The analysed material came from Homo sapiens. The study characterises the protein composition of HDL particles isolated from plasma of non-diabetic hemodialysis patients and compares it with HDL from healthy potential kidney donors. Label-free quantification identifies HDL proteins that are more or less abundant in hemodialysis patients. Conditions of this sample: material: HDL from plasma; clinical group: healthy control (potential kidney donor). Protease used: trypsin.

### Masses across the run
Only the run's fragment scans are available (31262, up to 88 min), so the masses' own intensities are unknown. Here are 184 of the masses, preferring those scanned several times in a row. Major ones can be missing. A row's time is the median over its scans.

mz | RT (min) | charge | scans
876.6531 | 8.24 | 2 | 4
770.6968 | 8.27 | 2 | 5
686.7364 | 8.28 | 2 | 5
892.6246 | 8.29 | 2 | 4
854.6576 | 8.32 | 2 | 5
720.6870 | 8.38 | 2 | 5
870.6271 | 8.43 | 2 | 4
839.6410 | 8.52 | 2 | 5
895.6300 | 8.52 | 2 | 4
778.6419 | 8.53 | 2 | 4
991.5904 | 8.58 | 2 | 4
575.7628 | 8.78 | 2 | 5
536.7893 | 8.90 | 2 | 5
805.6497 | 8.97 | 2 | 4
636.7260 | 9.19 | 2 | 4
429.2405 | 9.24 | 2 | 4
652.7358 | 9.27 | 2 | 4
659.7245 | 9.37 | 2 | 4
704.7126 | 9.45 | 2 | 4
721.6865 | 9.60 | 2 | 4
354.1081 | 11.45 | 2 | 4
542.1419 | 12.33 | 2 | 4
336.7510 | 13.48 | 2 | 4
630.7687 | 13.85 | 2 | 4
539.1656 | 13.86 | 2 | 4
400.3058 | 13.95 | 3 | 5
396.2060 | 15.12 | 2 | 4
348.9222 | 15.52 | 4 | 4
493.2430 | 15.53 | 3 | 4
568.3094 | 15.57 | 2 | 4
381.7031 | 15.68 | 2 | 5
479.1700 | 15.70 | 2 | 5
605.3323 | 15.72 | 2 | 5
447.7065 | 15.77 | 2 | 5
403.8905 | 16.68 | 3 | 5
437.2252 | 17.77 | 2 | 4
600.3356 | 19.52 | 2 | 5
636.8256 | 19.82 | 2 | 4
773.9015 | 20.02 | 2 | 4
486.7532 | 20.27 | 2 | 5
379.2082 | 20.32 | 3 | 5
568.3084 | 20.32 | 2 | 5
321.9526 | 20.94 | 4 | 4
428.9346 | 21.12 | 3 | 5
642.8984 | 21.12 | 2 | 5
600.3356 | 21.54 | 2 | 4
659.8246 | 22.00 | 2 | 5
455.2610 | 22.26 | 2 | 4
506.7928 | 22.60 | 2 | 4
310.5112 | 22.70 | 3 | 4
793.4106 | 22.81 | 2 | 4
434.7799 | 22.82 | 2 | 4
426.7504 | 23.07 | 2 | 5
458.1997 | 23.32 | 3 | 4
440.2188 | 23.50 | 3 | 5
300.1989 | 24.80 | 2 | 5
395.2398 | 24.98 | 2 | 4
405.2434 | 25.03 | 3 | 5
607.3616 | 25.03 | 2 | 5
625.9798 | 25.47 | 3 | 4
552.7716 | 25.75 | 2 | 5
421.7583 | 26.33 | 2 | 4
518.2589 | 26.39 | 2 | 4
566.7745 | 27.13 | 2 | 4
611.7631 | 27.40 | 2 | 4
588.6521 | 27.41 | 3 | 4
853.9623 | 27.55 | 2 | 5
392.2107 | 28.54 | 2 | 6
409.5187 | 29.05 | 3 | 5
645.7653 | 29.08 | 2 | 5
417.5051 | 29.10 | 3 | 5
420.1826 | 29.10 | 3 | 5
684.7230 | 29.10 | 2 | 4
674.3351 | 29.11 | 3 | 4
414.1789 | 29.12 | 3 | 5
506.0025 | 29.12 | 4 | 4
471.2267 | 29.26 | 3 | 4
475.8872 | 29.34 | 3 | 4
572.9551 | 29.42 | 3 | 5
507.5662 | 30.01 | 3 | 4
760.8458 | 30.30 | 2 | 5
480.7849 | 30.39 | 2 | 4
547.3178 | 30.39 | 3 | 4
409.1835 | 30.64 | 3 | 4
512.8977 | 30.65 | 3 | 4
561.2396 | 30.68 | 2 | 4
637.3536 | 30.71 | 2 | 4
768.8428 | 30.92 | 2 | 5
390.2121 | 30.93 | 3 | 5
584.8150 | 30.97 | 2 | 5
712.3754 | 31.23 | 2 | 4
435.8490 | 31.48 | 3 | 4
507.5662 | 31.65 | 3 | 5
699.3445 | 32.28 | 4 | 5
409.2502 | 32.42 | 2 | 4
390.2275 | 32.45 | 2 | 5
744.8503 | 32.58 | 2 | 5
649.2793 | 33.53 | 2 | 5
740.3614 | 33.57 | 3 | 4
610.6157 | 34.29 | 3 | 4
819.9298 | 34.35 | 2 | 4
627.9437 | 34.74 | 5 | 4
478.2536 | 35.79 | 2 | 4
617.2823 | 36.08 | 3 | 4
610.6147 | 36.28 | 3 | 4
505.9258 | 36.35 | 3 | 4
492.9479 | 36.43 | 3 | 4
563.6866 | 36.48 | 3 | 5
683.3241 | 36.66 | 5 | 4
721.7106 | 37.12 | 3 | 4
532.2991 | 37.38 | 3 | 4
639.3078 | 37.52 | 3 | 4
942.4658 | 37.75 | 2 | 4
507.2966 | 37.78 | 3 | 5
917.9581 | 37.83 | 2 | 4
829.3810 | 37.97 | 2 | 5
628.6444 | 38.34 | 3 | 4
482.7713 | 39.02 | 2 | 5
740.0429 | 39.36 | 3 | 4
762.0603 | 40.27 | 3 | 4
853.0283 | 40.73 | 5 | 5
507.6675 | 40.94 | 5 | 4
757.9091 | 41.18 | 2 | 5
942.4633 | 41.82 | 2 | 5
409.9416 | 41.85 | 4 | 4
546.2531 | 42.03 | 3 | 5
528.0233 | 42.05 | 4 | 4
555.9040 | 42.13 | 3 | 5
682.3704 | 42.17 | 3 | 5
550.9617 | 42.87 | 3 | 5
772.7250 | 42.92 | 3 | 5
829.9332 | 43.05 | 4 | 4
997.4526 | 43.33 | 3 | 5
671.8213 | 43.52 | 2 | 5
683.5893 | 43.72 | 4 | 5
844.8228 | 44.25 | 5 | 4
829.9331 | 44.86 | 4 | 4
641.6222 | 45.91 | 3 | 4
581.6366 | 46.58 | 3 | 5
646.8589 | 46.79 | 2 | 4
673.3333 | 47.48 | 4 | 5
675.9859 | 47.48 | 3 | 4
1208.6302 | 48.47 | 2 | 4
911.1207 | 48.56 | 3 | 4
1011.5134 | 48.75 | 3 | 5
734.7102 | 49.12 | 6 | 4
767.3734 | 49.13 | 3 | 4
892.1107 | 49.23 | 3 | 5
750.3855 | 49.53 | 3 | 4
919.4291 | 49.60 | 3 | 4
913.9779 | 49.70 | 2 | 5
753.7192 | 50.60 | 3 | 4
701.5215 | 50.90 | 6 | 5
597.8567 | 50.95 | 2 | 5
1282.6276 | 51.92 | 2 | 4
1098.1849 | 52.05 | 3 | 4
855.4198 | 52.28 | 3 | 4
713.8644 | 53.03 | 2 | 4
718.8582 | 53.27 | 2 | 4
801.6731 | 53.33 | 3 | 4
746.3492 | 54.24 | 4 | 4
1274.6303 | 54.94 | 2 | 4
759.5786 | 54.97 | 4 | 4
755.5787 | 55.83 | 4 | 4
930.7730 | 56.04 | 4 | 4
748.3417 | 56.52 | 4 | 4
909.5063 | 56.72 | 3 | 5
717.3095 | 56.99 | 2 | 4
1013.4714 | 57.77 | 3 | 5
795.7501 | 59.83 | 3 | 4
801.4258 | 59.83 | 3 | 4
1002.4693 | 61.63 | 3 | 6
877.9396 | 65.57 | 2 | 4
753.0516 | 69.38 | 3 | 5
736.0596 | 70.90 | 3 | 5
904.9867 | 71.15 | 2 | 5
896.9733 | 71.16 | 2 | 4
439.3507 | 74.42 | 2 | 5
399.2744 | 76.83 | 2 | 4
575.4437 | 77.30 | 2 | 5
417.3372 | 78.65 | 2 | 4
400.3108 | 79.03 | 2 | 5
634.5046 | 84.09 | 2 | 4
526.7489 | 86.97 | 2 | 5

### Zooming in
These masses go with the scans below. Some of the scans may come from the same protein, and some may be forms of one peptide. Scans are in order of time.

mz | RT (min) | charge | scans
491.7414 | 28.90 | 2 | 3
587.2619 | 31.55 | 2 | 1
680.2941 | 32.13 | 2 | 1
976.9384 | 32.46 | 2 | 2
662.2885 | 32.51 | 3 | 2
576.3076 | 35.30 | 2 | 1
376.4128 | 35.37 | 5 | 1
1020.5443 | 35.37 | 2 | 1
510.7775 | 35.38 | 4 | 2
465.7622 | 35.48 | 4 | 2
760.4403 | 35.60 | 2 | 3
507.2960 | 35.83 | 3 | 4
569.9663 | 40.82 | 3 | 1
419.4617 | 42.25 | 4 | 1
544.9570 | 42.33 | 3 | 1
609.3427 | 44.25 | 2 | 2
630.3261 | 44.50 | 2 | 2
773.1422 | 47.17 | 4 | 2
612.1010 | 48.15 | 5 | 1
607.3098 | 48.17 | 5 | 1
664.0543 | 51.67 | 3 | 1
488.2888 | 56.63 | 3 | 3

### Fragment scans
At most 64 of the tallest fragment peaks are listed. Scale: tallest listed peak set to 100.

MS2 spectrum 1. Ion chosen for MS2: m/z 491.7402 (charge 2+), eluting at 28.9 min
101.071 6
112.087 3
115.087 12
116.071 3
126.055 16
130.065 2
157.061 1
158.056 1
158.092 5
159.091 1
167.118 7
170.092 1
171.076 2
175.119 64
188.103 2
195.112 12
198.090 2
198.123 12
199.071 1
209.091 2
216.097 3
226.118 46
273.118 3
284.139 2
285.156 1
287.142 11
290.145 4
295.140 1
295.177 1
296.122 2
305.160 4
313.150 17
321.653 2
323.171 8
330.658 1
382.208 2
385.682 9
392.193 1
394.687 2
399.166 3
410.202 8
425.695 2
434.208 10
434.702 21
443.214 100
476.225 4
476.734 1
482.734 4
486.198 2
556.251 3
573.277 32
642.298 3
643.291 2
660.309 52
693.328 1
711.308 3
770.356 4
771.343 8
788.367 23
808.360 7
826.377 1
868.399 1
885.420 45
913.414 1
Peptide: PPQSPWDR (99%)
Ions assigned: 101.071 (Q immonium), 112.087 (R-NH3 immonium), 158.092 (y1-NH3), 159.091 (W immonium), 167.118 (a2), 175.119 (y1), 188.103 (QS-CO internal), 195.112 (b2), 198.123 (PQ-CO internal), 216.097 (QS internal), 226.118 (PQ internal), 273.118 (y2-NH3), 284.139 (PW internal), 287.142 (y4++), 290.145 (y2), 295.140 (PQS-H2O internal), 295.177 (a3), 305.160 (b3-H2O), 313.150 (PQS internal), 321.653 (y5-H2O++), 323.171 (b3), 330.658 (y5++), 382.208 (a4), 385.682 (y6-H2O++), 392.193 (b4-H2O), 394.687 (y6++), 399.166 (PWD internal), 410.202 (b4), 434.208 (y7-H2O++), 434.702 (y7-NH3++), 443.214 (y7++), 476.225 (y3), 482.734 (precursor-H2O++), 486.198 (SPWD internal), 556.251 (y4-NH3), 573.277 (y4), 642.298 (y5-H2O), 660.309 (y5), 693.328 (b6), 711.308 (PQSPWD internal), 770.356 (y6-H2O), 771.343 (y6-NH3), 788.367 (y6), 808.360 (b7), 868.399 (y7-NH3), 885.420 (y7)

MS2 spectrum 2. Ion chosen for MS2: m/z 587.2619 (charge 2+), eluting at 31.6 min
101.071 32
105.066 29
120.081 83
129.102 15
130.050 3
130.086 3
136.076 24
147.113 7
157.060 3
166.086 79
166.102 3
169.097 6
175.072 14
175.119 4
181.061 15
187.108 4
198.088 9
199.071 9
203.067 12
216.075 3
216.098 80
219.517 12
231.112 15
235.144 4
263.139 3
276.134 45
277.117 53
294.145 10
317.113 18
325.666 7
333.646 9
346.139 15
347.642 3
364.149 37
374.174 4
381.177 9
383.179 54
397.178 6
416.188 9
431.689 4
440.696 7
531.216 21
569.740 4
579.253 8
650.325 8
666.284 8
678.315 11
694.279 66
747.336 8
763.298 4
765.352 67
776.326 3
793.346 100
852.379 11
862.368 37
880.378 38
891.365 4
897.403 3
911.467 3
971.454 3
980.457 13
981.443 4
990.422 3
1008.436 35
Peptide: DSGRDYVSQF (99%)
Ions assigned: 101.071 (Q immonium), 120.081 (F immonium), 136.076 (Y immonium), 166.086 (y1), 169.097 (VS-H2O internal), 175.072 (a2), 187.108 (VS internal), 198.088 (SQ-H2O internal), 203.067 (b2), 216.098 (SQ internal), 235.144 (YV-CO internal), 263.139 (YV internal), 276.134 (y2-H2O), 277.117 (y2-NH3), 294.145 (y2), 347.642 (b6++), 364.149 (y3-NH3), 381.177 (y3), 397.178 (b7++), 416.188 (b4), 431.689 (b8-H2O++), 440.696 (b8++), 531.216 (b5), 666.284 (a6), 694.279 (b6), 765.352 (a7), 776.326 (b7-NH3), 793.346 (b7), 852.379 (a8), 862.368 (b8-H2O), 880.378 (b8), 897.403 (y7-NH3), 971.454 (y8), 990.422 (b9-H2O), 1008.436 (b9)

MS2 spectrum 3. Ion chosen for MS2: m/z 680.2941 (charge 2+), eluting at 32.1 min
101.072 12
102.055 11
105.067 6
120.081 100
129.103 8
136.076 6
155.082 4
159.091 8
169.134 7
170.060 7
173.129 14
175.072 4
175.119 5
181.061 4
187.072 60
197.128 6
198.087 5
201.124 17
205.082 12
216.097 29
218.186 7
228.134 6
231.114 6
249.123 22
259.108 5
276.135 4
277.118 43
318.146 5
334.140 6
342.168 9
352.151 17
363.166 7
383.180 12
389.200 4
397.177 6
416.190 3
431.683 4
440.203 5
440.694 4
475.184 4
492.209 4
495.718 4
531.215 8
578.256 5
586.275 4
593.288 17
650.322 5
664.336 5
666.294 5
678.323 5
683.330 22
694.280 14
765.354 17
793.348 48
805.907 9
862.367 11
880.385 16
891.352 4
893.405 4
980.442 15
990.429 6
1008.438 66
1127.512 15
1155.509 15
Relative to scan 2, this peptide measures about 186.06 Da heavier. Recurring here: scan 2's b4, b5, b6, b7, b7++, b8, b8++ and b9. Shifted by that mass: that scan's y1 to 352.151 (y3 here).
Peptide: DSGRDYVSQFEG (99%)
Ions assigned: 101.072 (Q immonium), 102.055 (E immonium), 120.081 (F immonium), 136.076 (Y immonium), 175.072 (a2), 187.072 (y2-H2O), 198.087 (SQ-H2O internal), 205.082 (y2), 216.097 (SQ internal), 249.123 (FE-CO internal), 259.108 (FE-H2O internal), 276.135 (QF internal), 277.118 (FE internal), 334.140 (y3-H2O), 352.151 (y3), 363.166 (SQF internal), 397.177 (b7++), 416.190 (b4), 440.694 (b8++), 492.209 (SQFE internal), 495.718 (b9-H2O++), 531.215 (b5), 578.256 (b10++), 694.280 (b6), 765.354 (a7), 793.348 (b7), 862.367 (b8-H2O), 880.385 (b8), 980.442 (a9), 990.429 (b9-H2O), 1008.438 (b9), 1127.512 (a10), 1155.509 (b10)

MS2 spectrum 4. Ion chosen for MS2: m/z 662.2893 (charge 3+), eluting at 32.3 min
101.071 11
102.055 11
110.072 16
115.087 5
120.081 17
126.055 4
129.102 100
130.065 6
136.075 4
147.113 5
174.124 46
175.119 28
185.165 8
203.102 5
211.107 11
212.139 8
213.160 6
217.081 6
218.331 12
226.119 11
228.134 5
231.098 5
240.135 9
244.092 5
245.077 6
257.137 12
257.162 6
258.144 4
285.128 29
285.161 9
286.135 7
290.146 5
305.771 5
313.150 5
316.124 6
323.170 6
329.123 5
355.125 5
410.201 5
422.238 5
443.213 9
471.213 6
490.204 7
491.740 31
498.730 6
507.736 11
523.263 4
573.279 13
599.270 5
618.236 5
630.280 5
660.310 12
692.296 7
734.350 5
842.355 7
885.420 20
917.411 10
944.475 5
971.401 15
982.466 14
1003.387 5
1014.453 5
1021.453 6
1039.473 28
Peptide: unassigned

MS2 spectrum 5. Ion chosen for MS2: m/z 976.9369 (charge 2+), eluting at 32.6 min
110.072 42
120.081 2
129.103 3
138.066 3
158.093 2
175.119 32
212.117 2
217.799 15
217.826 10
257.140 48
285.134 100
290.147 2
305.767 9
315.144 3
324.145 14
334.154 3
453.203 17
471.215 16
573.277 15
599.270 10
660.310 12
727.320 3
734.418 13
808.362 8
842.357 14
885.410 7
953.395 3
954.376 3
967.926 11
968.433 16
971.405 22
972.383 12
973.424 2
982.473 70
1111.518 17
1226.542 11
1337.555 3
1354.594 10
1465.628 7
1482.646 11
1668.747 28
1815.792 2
Compared with scan 1, this peptide measures about 970.39 Da heavier. Recurring here: scan 1's y1, y2, y4, y5 and y7.
Peptide: HFWQQDEPPQSPWDR (99%)
Ions assigned: 110.072 (H immonium), 120.081 (F immonium), 158.093 (y1-NH3), 175.119 (y1), 257.140 (a2), 285.134 (b2), 290.147 (y2), 315.144 (WQ internal), 334.154 (FW internal), 453.203 (b3-H2O), 471.215 (b3), 573.277 (y4), 599.270 (b4), 660.310 (y5), 727.320 (b5), 842.357 (b6), 885.410 (y7), 953.395 (b7-H2O), 954.376 (b7-NH3), 967.926 (precursor-H2O++), 968.433 (precursor-NH3++), 971.405 (b7), 982.473 (y8), 1111.518 (y9), 1226.542 (y10), 1337.555 (y11-NH3), 1354.594 (y11), 1465.628 (y12-NH3), 1482.646 (y12), 1668.747 (y13), 1815.792 (y14)

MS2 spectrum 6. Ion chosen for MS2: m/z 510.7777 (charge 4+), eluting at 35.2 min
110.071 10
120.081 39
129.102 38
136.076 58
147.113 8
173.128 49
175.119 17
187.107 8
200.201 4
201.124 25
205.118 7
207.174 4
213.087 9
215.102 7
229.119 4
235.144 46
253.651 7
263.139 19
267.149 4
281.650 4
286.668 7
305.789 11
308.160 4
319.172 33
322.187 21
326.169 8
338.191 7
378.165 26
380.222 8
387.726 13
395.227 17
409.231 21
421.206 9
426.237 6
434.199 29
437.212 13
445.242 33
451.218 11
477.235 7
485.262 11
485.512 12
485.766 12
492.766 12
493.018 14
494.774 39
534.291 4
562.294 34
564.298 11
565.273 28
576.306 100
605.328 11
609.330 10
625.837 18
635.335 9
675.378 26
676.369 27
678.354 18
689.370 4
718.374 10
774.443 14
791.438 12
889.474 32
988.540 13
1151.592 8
Peptide: VK[Hex]DLATVYVDVLKDSGR (85%); else other (15%)
Ions assigned: 136.076 (Y immonium), 173.128 (TV-CO internal), 175.119 (y1), 187.107 (VD-CO internal), 201.124 (TV internal), 215.102 (VD internal), 229.119 (DL internal), 235.144 (VY-CO internal), 263.139 (VY internal), 281.650 (y5++), 319.172 (y3), 338.191 (y6++), 378.165 (YVD internal), 387.726 (y7++), 434.199 (y4), 445.242 (b7++), 477.235 (VYVD internal), 485.766 (y9-H2O++), 494.774 (y9++), 562.294 (y5), 576.306 (b9++), 625.837 (y11++), 675.378 (y6), 676.369 (y12++), 689.370 (b5), 774.443 (y7), 988.540 (y9), 1151.592 (y10)

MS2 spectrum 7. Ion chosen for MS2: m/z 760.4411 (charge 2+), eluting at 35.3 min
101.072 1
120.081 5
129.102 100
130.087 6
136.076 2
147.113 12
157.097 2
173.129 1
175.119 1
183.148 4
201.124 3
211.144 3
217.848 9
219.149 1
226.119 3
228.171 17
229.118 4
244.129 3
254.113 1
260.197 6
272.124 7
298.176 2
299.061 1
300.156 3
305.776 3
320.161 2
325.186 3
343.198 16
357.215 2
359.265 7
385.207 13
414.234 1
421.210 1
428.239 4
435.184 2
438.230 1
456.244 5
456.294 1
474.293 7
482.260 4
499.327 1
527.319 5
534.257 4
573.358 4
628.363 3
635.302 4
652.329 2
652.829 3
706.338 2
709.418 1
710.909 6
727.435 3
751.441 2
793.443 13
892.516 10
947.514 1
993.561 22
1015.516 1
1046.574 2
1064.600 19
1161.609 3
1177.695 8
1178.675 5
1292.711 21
Peptide: no reliable match

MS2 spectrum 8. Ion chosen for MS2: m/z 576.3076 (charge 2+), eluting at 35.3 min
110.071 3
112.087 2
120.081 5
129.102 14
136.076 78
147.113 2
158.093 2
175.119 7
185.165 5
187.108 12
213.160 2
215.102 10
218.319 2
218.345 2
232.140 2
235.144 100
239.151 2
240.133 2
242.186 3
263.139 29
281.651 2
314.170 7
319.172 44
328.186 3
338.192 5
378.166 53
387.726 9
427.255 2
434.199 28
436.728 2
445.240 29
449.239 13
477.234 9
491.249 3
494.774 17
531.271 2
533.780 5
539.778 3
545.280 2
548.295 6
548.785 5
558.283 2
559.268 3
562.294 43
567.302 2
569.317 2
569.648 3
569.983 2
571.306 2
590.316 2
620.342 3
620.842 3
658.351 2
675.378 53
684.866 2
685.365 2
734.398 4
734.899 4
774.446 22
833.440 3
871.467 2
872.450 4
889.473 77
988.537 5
Compared with scan 6, this peptide measures about 888.48 Da lighter. Shared peaks include scan 6's y5, y5++, y6, y6++, y7, y7++, y9 and y9++.
Peptide: YVDVLKDSGR (99%)
Ions assigned: 112.087 (R-NH3 immonium), 136.076 (Y immonium), 158.093 (y1-NH3), 175.119 (y1), 185.165 (VL-CO internal), 187.108 (VD-CO internal), 213.160 (VL internal), 215.102 (VD internal), 232.140 (y2), 235.144 (a2), 242.186 (LK internal), 263.139 (b2), 281.651 (y5++), 314.170 (VDV internal), 319.172 (y3), 328.186 (DVL internal), 338.192 (y6++), 378.166 (b3), 387.726 (y7++), 427.255 (VDVL internal), 434.199 (y4), 436.728 (y8-NH3++), 445.240 (y8++), 449.239 (a4), 477.234 (b4), 494.774 (y9++), 562.294 (y5), 567.302 (precursor-H2O++), 590.316 (b5), 658.351 (y6-NH3), 675.378 (y6), 774.446 (y7), 833.440 (b7), 871.467 (y8-H2O), 872.450 (y8-NH3), 889.473 (y8), 988.537 (y9)

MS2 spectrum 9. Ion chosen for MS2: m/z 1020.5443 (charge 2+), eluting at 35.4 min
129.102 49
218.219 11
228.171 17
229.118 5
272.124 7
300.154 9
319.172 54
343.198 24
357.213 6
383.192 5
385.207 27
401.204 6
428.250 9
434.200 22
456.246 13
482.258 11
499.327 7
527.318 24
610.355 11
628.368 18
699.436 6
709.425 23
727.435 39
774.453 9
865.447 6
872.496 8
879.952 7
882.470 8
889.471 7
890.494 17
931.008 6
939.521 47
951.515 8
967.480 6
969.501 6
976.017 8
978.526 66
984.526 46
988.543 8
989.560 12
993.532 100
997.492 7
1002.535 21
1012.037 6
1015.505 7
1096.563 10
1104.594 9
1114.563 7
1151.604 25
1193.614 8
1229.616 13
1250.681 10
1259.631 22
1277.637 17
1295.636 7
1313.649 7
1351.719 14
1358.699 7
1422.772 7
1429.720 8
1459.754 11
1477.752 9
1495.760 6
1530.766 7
Peptide: VKDLATVYVDVLK[Hex]DSGR (85%); else other (15%)
Ions assigned: 228.171 (b2), 300.154 (DLA internal), 319.172 (y3), 343.198 (b3), 357.213 (KDL internal), 401.204 (DLAT internal), 428.250 (KDLA internal), 434.200 (y4), 499.327 (a5), 527.318 (b5), 610.355 (b6-H2O), 628.368 (b6), 699.436 (a7), 709.425 (b7-H2O), 727.435 (b7), 890.494 (b8), 989.560 (b9), 1012.037 (precursor-NH3++), 1104.594 (b10), 1295.636 (y10-H2O), 1313.649 (y10), 1495.760 (y12-H2O)

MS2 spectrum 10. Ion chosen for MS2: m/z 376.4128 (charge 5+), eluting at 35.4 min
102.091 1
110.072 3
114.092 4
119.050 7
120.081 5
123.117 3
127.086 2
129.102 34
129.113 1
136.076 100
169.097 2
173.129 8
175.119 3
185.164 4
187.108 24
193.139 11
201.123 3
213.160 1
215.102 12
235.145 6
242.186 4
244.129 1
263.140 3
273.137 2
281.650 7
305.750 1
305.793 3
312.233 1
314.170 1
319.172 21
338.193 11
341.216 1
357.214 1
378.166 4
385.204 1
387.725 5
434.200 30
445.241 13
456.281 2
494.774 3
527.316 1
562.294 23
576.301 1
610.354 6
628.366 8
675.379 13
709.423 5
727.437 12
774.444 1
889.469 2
Relative to scan 9, this peptide measures about 162.05 Da lighter. Recurring here: scan 9's b5, b6, b7, y3 and y4.
Peptide: VKDLATVYVDVLKDSGR (98%)
Ions assigned: 129.113 (R immonium), 136.076 (Y immonium), 173.129 (TV-CO internal), 175.119 (y1), 185.164 (VL-CO internal), 187.108 (VD-CO internal), 201.123 (TV internal), 213.160 (VL internal), 215.102 (VD internal), 235.145 (VY-CO internal), 242.186 (LK internal), 244.129 (KD internal), 263.140 (VY internal), 273.137 (y5-NH3++), 281.650 (y5++), 314.170 (VDV internal), 319.172 (y3), 338.193 (y6++), 357.214 (KDL internal), 378.166 (YVD internal), 387.725 (y7++), 434.200 (y4), 445.241 (y8++), 456.281 (b4), 494.774 (y9++), 527.316 (b5), 562.294 (y5), 576.301 (y10++), 610.354 (b6-H2O), 628.366 (b6), 675.379 (y6), 709.423 (b7-H2O), 727.437 (b7), 774.444 (y7), 889.469 (y8)

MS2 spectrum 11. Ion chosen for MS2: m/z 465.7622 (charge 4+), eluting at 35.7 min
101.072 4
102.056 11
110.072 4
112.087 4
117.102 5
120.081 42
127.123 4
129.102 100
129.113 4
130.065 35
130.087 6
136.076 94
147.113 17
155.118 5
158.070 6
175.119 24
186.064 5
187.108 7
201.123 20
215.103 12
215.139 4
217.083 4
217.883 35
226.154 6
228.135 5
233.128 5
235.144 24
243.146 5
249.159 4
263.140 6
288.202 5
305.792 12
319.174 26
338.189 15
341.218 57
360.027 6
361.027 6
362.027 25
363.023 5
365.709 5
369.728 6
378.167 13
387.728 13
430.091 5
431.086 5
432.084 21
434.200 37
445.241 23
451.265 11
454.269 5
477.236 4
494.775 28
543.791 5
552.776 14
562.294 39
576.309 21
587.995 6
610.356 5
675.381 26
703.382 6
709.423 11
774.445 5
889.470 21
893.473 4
Peptide: VKD[Dehydrated]LATVYVDVLKDSGR (45%); else VKDLAT[Dehydrated]VYVDVLKDSGR (40%); else other (15%)
Ions assigned under the best match: 112.087 (R-NH3 immonium), 129.113 (R immonium), 136.076 (Y immonium), 175.119 (y1), 319.174 (y3), 338.189 (y6++), 378.167 (YVD internal), 387.728 (y7++), 434.200 (y4), 445.241 (y8++), 477.236 (VYVD internal), 494.775 (y9++), 543.791 (b10++), 562.294 (y5), 576.309 (y10++), 610.356 (b6), 675.381 (y6), 709.423 (b7), 774.445 (y7), 889.470 (y8)

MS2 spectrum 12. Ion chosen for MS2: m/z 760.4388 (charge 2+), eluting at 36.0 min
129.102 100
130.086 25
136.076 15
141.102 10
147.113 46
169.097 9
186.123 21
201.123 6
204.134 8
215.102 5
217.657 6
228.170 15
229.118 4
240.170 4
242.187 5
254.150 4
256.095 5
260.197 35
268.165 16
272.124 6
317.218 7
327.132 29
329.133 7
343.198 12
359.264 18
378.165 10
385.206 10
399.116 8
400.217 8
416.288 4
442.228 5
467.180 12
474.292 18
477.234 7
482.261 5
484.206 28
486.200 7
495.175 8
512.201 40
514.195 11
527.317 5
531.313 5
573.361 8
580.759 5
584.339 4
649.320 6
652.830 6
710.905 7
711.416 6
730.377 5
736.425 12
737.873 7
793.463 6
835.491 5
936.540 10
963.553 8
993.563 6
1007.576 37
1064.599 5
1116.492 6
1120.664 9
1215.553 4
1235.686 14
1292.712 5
Peptide: VK[Carbamidomethyl]DLATVYVDVLK (35%); else [Carbamidomethyl]-VKDLATVYVDVLK (25%); else VKD[Carbamidomethyl]LATVYVDVLK (15%); else other (25%)
Ions assigned under the best match: 129.102 (y1-H2O), 130.086 (y1-NH3), 136.076 (Y immonium), 147.113 (y1), 242.187 (y2-H2O), 260.197 (y2), 268.165 (b2-NH3), 343.198 (b6++), 359.264 (y3), 378.165 (YVD internal), 400.217 (b3), 474.292 (y4), 477.234 (VYVD internal), 573.361 (y5), 584.339 (b5), 710.905 (y12++), 736.425 (y6), 835.491 (y7), 936.540 (y8), 1007.576 (y9), 1120.664 (y10), 1235.686 (y11)

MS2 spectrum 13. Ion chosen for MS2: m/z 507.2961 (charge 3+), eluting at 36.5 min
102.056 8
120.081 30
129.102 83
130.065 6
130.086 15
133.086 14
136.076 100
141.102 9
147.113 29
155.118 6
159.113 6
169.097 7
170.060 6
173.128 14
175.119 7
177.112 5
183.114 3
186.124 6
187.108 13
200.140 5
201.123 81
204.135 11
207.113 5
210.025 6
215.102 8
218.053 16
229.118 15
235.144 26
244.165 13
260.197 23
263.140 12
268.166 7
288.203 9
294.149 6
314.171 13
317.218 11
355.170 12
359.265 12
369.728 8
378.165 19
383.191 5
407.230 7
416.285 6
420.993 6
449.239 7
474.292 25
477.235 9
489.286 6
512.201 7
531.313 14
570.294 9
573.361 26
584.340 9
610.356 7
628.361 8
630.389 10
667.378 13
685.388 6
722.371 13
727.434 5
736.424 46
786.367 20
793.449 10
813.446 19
Peptide: [Carbamidomethyl]-VKDLATVYVDVLK (45%); else VK[Carbamidomethyl]DLATVYVDVLK (25%); else other (30%)
Ions assigned under the best match: 129.102 (a1), 130.086 (y1-NH3), 136.076 (Y immonium), 147.113 (y1), 173.128 (TV-CO internal), 183.114 (TV-H2O internal), 187.108 (VD-CO internal), 201.123 (TV internal), 215.102 (VD internal), 229.118 (DL internal), 235.144 (VY-CO internal), 260.197 (y2), 263.140 (VY internal), 268.166 (b2-NH3), 314.171 (VDV internal), 359.265 (y3), 378.165 (YVD internal), 383.191 (b3-NH3), 474.292 (y4), 477.235 (VYVD internal), 573.361 (y5), 584.340 (b5), 667.378 (b6-H2O), 685.388 (b6), 736.424 (y6)

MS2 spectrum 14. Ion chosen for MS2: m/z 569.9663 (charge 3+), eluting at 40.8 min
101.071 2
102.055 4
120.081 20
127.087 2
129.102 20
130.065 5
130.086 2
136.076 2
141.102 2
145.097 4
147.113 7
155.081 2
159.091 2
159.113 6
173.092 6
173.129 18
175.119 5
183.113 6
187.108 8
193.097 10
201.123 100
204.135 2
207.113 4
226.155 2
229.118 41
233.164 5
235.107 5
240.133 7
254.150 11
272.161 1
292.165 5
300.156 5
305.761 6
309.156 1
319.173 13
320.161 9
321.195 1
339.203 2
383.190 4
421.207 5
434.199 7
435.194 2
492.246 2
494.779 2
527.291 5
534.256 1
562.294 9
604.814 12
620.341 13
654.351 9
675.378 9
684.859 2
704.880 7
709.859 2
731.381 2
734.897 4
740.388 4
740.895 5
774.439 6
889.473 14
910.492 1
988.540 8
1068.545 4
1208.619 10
Peptide: no reliable match

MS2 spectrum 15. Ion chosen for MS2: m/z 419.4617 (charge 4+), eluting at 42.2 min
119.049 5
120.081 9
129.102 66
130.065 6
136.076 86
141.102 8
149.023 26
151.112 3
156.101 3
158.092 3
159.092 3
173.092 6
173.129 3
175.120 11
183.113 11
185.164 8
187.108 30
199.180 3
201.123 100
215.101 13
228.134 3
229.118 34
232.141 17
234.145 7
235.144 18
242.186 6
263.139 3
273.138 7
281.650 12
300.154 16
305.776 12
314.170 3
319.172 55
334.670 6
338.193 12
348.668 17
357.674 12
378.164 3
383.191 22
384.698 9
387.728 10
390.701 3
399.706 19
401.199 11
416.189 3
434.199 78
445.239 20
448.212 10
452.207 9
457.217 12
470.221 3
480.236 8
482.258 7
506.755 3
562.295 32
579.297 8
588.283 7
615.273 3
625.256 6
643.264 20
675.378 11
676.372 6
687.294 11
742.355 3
Compared with scan 10, this peptide measures about 203.21 Da lighter. Recurring here: that scan's y1, y3, y4, y5, y5++, y6, y6++ and y7++.
Peptide: DLATVYVDVLKDSGR plus an aluminium ion in place of three protons (+23.958 Da), site not determined (90%)
Ions assigned: 136.076 (Y immonium), 158.092 (y1-NH3), 173.092 (AT internal), 175.120 (y1), 201.123 (a2), 229.118 (b2), 232.141 (y2), 235.144 (VY-CO internal), 242.186 (LK internal), 263.139 (VY internal), 273.138 (y5-NH3++), 281.650 (y5++), 300.154 (b3), 319.172 (y3), 338.193 (y6++), 383.191 (b4-H2O), 387.728 (y7++), 401.199 (b4), 416.189 (y4-H2O), 434.199 (y4), 448.212 (y8-H2O++), 457.217 (y8++), 480.236 (D[Cation:Al]VLK internal), 482.258 (b5-H2O), 506.755 (y9++), 562.295 (y5), 588.283 (y10++), 675.378 (y6), 742.355 (b14-NH3++)

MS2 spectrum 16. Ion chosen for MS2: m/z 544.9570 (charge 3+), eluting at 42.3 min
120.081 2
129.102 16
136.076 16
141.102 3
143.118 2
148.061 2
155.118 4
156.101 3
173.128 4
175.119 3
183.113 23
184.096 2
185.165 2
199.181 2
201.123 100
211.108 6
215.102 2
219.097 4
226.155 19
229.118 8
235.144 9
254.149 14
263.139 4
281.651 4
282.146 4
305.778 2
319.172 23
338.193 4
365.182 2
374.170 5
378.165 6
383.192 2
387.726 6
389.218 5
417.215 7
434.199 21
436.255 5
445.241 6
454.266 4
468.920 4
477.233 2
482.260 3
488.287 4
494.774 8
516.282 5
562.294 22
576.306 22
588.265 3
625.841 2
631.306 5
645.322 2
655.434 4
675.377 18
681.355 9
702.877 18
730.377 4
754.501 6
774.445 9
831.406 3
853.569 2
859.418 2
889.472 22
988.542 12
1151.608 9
Compared with scan 15, this peptide measures about 41.97 Da lighter. The peaks in common include that scan's y1, y3, y4, y5, y5++, y6, y6++ and y7++.
Peptide: DLAT[Dehydrated]VYVDVLKDSGR (75%); else other (25%)
Ions assigned: 136.076 (Y immonium), 155.118 (T[Dehydrated]V-CO internal), 175.119 (y1), 183.113 (T[Dehydrated]V internal), 201.123 (a2), 211.108 (b2-H2O), 215.102 (VD internal), 229.118 (b2), 235.144 (VY-CO internal), 254.149 (AT[Dehydrated]V internal), 263.139 (VY internal), 281.651 (y5++), 282.146 (b3-H2O), 319.172 (y3), 338.193 (y6++), 365.182 (b4-H2O), 378.165 (YVD internal), 383.192 (b4), 387.726 (y7++), 417.215 (AT[Dehydrated]VY internal), 434.199 (y4), 445.241 (y8++), 454.266 (a5), 468.920 (y13+++), 477.233 (VYVD internal), 482.260 (b5), 494.774 (y9++), 562.294 (y5), 576.306 (y10++), 625.841 (y11++), 645.322 (b6), 675.377 (y6), 702.877 (y13++), 774.445 (y7), 859.418 (b8), 889.472 (y8), 988.542 (y9), 1151.608 (y10)

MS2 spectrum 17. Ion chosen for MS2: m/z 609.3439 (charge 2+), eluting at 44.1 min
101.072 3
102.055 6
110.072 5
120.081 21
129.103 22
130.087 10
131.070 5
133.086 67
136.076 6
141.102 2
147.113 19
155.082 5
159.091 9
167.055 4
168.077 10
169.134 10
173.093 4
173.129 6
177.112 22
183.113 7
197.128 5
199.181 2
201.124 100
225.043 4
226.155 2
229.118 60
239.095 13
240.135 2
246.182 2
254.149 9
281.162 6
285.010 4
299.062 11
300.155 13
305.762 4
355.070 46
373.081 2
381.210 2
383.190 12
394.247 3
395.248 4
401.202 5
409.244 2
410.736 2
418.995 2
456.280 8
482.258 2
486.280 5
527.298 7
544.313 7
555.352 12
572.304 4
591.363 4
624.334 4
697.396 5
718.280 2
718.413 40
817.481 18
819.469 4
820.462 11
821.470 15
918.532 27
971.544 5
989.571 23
Relative to scan 15, the neutral mass is about 457.14 Da lighter. The peaks in common include scan 15's b2, b3 and b4.
Peptide: DLATVYVD[Dehydrated]VLK (85%); else other (15%)
Ions assigned: 129.103 (y1-H2O), 130.087 (y1-NH3), 136.076 (Y immonium), 147.113 (y1), 155.082 (AT-H2O internal), 173.093 (AT internal), 201.124 (a2), 229.118 (b2), 300.155 (b3), 383.190 (b4-H2O), 401.202 (b4), 409.244 (y7++), 456.280 (y4), 482.258 (b5-H2O), 486.280 (y9-H2O++), 555.352 (y5), 718.413 (y6), 817.481 (y7), 918.532 (y8), 971.544 (y9-H2O), 989.571 (y9)

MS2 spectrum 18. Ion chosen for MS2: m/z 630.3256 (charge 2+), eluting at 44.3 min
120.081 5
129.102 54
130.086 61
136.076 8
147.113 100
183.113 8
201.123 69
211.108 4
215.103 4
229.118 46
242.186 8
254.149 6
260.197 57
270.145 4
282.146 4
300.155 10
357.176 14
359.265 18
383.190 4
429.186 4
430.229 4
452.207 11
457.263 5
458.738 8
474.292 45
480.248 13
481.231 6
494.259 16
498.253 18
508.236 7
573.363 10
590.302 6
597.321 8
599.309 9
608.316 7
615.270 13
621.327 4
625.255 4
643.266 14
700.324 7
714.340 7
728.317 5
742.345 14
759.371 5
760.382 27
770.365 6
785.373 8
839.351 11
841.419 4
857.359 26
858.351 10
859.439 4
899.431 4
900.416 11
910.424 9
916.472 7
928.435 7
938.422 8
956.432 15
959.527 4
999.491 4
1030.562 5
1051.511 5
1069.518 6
Compared with scan 15, this peptide measures about 415.18 Da lighter. Shared peaks include scan 15's b2 and b3. Moved by the same mass: that scan's y5 to 147.113 (y1 here), y6 to 260.197 (y2 here).
Peptide: DLATVYVDVLK, carrying an aluminium ion in place of three protons (+23.958 Da) at an undetermined site (90%)
Ions assigned: 129.102 (y1-H2O), 130.086 (y1-NH3), 136.076 (Y immonium), 147.113 (y1), 201.123 (a2), 211.108 (b2-H2O), 229.118 (b2), 242.186 (y2-H2O), 260.197 (y2), 282.146 (b3-H2O), 300.155 (b3), 359.265 (y3), 383.190 (b4-H2O), 430.229 (y7++), 498.253 (y4), 597.321 (y5), 621.327 (precursor-H2O++), 760.382 (y6)

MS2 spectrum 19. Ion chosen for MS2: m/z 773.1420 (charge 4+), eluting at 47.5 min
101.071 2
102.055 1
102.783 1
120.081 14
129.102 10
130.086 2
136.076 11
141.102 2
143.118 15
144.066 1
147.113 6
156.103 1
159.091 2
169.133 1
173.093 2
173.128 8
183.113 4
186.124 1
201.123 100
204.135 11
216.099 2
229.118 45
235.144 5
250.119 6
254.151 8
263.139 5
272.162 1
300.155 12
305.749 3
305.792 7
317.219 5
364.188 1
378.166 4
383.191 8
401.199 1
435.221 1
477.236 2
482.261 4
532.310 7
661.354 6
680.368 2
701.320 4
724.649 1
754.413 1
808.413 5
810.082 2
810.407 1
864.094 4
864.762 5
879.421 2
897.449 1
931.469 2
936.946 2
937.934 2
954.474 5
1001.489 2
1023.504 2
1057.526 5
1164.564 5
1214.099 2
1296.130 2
Against scan 15, the neutral mass is about 1414.72 Da heavier. The peaks in common include scan 15's b2, b3 and b4. Moved by the same mass, divided by the ion's charge: scan 15's y8++ to 1164.564 (y21++ here), y9++ to 1214.099 (y22++ here).
Peptide: DLATVYVDVLKDSGRD[Carbamidomethyl]YVSQFEGSALGK (60%); else DLATVYVDVLKD[Carbamidomethyl]SGRDYVSQFEGSALGK (5%); else other (35%)
Ions assigned under the best match: 101.071 (Q immonium), 102.055 (E immonium), 120.081 (F immonium), 129.102 (y1-H2O), 130.086 (y1-NH3), 136.076 (Y immonium), 147.113 (y1), 173.093 (AT internal), 186.124 (y2-H2O), 201.123 (a2), 204.135 (y2), 216.099 (SQ internal), 229.118 (b2), 235.144 (VY-CO internal), 263.139 (VY internal), 272.162 (a3), 300.155 (b3), 317.219 (y3), 364.188 (TVY internal), 378.166 (YVD internal), 383.191 (b4-H2O), 401.199 (b4), 435.221 (ATVY internal), 477.236 (VYVD internal), 482.261 (b5-H2O), 532.310 (y6), 661.354 (y7), 808.413 (y8), 810.407 (b21+++), 864.094 (y23+++), 879.421 (y16++), 936.946 (y17++), 954.474 (y26+++), 1023.504 (y10), 1057.526 (y19++), 1164.564 (y21++), 1214.099 (y22++)

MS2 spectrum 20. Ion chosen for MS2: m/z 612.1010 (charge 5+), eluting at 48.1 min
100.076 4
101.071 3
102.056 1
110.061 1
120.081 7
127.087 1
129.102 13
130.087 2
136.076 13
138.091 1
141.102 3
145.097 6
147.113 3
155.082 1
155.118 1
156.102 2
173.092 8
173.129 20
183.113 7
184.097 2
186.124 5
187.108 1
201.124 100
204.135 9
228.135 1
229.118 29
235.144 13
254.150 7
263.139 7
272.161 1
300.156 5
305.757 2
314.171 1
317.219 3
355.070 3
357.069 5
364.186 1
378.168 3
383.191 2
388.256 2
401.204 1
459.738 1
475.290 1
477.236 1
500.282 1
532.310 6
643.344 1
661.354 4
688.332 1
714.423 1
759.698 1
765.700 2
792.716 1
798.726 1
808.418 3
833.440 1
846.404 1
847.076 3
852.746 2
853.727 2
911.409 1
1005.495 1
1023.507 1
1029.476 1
Against scan 15, this peptide measures about 1381.65 Da heavier. Shared peaks include scan 15's b2, b3 and b4.
Peptide: DLATVYVDVLKDSGRDYVSQFEGSALGK and an aluminium ion in place of three protons (+23.958 Da), position not fixed by the fragments (90%)
Ions assigned: 101.071 (Q immonium), 102.056 (E immonium), 120.081 (F immonium), 129.102 (y1-H2O), 130.087 (y1-NH3), 136.076 (Y immonium), 145.097 (AT-CO internal), 147.113 (y1), 155.082 (AT-H2O internal), 173.092 (AT internal), 186.124 (y2-H2O), 187.108 (y2-NH3), 201.124 (a2), 204.135 (y2), 229.118 (b2), 235.144 (VY-CO internal), 263.139 (VY internal), 272.161 (a3), 300.156 (b3), 317.219 (y3), 364.186 (TVY internal), 378.168 (DYV internal), 383.191 (b4-H2O), 388.256 (y4), 401.204 (b4), 459.738 (y9-H2O++), 475.290 (y5), 532.310 (y6), 643.344 (y7-H2O), 661.354 (y7), 765.700 (y21+++), 798.726 (y22+++), 808.418 (y8), 1005.495 (y10-H2O), 1023.507 (y10)

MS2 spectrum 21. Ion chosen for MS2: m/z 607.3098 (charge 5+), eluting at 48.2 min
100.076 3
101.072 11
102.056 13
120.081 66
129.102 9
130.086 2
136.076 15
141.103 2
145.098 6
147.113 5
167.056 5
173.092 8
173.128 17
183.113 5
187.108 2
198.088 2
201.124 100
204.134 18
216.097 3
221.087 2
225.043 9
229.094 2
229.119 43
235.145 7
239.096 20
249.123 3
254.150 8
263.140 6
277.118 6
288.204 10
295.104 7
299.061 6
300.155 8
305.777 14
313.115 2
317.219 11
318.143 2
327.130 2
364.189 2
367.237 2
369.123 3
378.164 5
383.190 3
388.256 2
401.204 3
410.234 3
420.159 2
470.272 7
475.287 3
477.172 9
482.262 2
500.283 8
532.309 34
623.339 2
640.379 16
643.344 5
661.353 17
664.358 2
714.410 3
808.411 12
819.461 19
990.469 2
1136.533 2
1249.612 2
Against scan 20, this peptide measures about 23.96 Da lighter. Shared peaks include that scan's b4, y1, y2, y3, y4, y5, y6 and y7.
Peptide: DLATVYVDVLKDSGRDYVSQFEGSALGK (90%)
Ions assigned: 101.072 (Q immonium), 102.056 (E immonium), 120.081 (F immonium), 129.102 (y1-H2O), 130.086 (y1-NH3), 136.076 (Y immonium), 145.098 (AT-CO internal), 147.113 (y1), 173.092 (AT internal), 187.108 (y2-NH3), 198.088 (SQ-H2O internal), 201.124 (a2), 204.134 (y2), 216.097 (SQ internal), 229.119 (b2), 235.145 (VY-CO internal), 249.123 (FE-CO internal), 263.140 (VY internal), 277.118 (FE internal), 300.155 (b3), 317.219 (y3), 364.189 (TVY internal), 378.164 (YVD internal), 383.190 (b4-H2O), 388.256 (y4), 401.204 (b4), 475.287 (y5), 482.262 (b5-H2O), 532.309 (y6), 643.344 (y7-H2O), 661.353 (y7)

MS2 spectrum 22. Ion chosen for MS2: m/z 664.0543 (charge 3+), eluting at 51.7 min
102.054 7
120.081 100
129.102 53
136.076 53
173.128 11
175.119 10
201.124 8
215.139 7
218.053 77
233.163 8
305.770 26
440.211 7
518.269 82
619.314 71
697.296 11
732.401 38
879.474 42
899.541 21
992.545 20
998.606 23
Peptide: MKAAVLTLAVLFLTGSQAR (90%)
Ions assigned: 120.081 (F immonium), 175.119 (y1), 215.139 (LT internal), 518.269 (y5), 619.314 (y6), 732.401 (y7), 879.474 (y8), 899.541 (b9), 992.545 (y9), 998.606 (b10)

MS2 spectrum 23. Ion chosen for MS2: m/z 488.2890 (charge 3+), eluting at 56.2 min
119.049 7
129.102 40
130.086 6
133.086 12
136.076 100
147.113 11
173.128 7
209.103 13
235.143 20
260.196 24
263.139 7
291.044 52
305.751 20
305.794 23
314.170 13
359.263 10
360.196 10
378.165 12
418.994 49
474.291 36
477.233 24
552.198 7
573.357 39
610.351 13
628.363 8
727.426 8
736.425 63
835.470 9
Compared with scan 10, the neutral mass is about 415.18 Da lighter. Recurring here: scan 10's b6 and b7. Moved by the same mass: that scan's y5 to 147.113 (y1 here), y6 to 260.196 (y2 here), y7 to 359.263 (y3 here), y8 to 474.291 (y4 here).
Peptide: VKDLATVYVDVLK (99%)
Ions assigned: 129.102 (y1-H2O), 130.086 (y1-NH3), 136.076 (Y immonium), 147.113 (y1), 235.143 (VY-CO internal), 260.196 (y2), 263.139 (VY internal), 314.170 (VDV internal), 359.263 (y3), 360.196 (y6-NH3++), 378.165 (YVD internal), 474.291 (y4), 477.233 (VYVD internal), 573.357 (y5), 610.351 (b6-H2O), 628.363 (b6), 727.426 (b7), 736.425 (y6)

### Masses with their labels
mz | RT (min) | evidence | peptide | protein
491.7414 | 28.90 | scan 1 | PPQSPWDR | APOA1
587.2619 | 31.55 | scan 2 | DSGRDYVSQF | APOA1
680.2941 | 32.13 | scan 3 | DSGRDYVSQFEG | APOA1
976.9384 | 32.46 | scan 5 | HFWQQDEPPQSPWDR | APOA1
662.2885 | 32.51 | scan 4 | unassigned | -
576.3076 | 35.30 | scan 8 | YVDVLKDSGR | APOA1
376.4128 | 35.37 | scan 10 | VKDLATVYVDVLKDSGR | APOA1
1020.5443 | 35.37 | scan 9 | VKDLATVYVDVLK[Hex]DSGR | APOA1
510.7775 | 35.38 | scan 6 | VK[Hex]DLATVYVDVLKDSGR | APOA1
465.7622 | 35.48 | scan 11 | VKD[Dehydrated]LATVYVDVLKDSGR (site uncertain) | APOA1
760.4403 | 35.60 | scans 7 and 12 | VK[Carbamidomethyl]DLATVYVDVLK (only a guess) | APOA1, if the peptide is right
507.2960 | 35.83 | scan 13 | [Carbamidomethyl]-VKDLATVYVDVLK (only a guess) | APOA1, if the peptide is right
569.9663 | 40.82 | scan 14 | unassigned | -
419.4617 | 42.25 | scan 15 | DLATVYVDVLKDSGR, carrying an aluminium ion in place of three protons (+23.958 Da) at an undetermined site | APOA1
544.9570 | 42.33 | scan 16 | DLAT[Dehydrated]VYVDVLKDSGR (uncertain) | APOA1, if the peptide is right
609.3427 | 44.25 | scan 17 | DLATVYVD[Dehydrated]VLK | APOA1
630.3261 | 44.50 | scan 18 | DLATVYVDVLK with an aluminium ion in place of three protons (+23.958 Da) (unlocalised) | APOA1
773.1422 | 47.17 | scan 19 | DLATVYVDVLKDSGRD[Carbamidomethyl]YVSQFEGSALGK (uncertain) | APOA1, if the peptide is right
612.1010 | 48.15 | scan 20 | DLATVYVDVLKDSGRDYVSQFEGSALGK, carrying an aluminium ion in place of three protons (+23.958 Da) at an undetermined site | APOA1
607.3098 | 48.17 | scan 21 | DLATVYVDVLKDSGRDYVSQFEGSALGK | APOA1
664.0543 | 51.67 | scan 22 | MKAAVLTLAVLFLTGSQAR | APOA1
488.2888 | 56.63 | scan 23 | VKDLATVYVDVLK | APOA1

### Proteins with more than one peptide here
- Scans 1, 2, 3, 5, 6, 8, 9, 10, 11, 15, 17, 18, 20, 21, 22 and 23: 11 peptides of Apolipoprotein A-I (APOA1, P02647). These scans cover residues 1-64 of its 267 residues. Scans 12, 13, 16 and 19 may belong here too.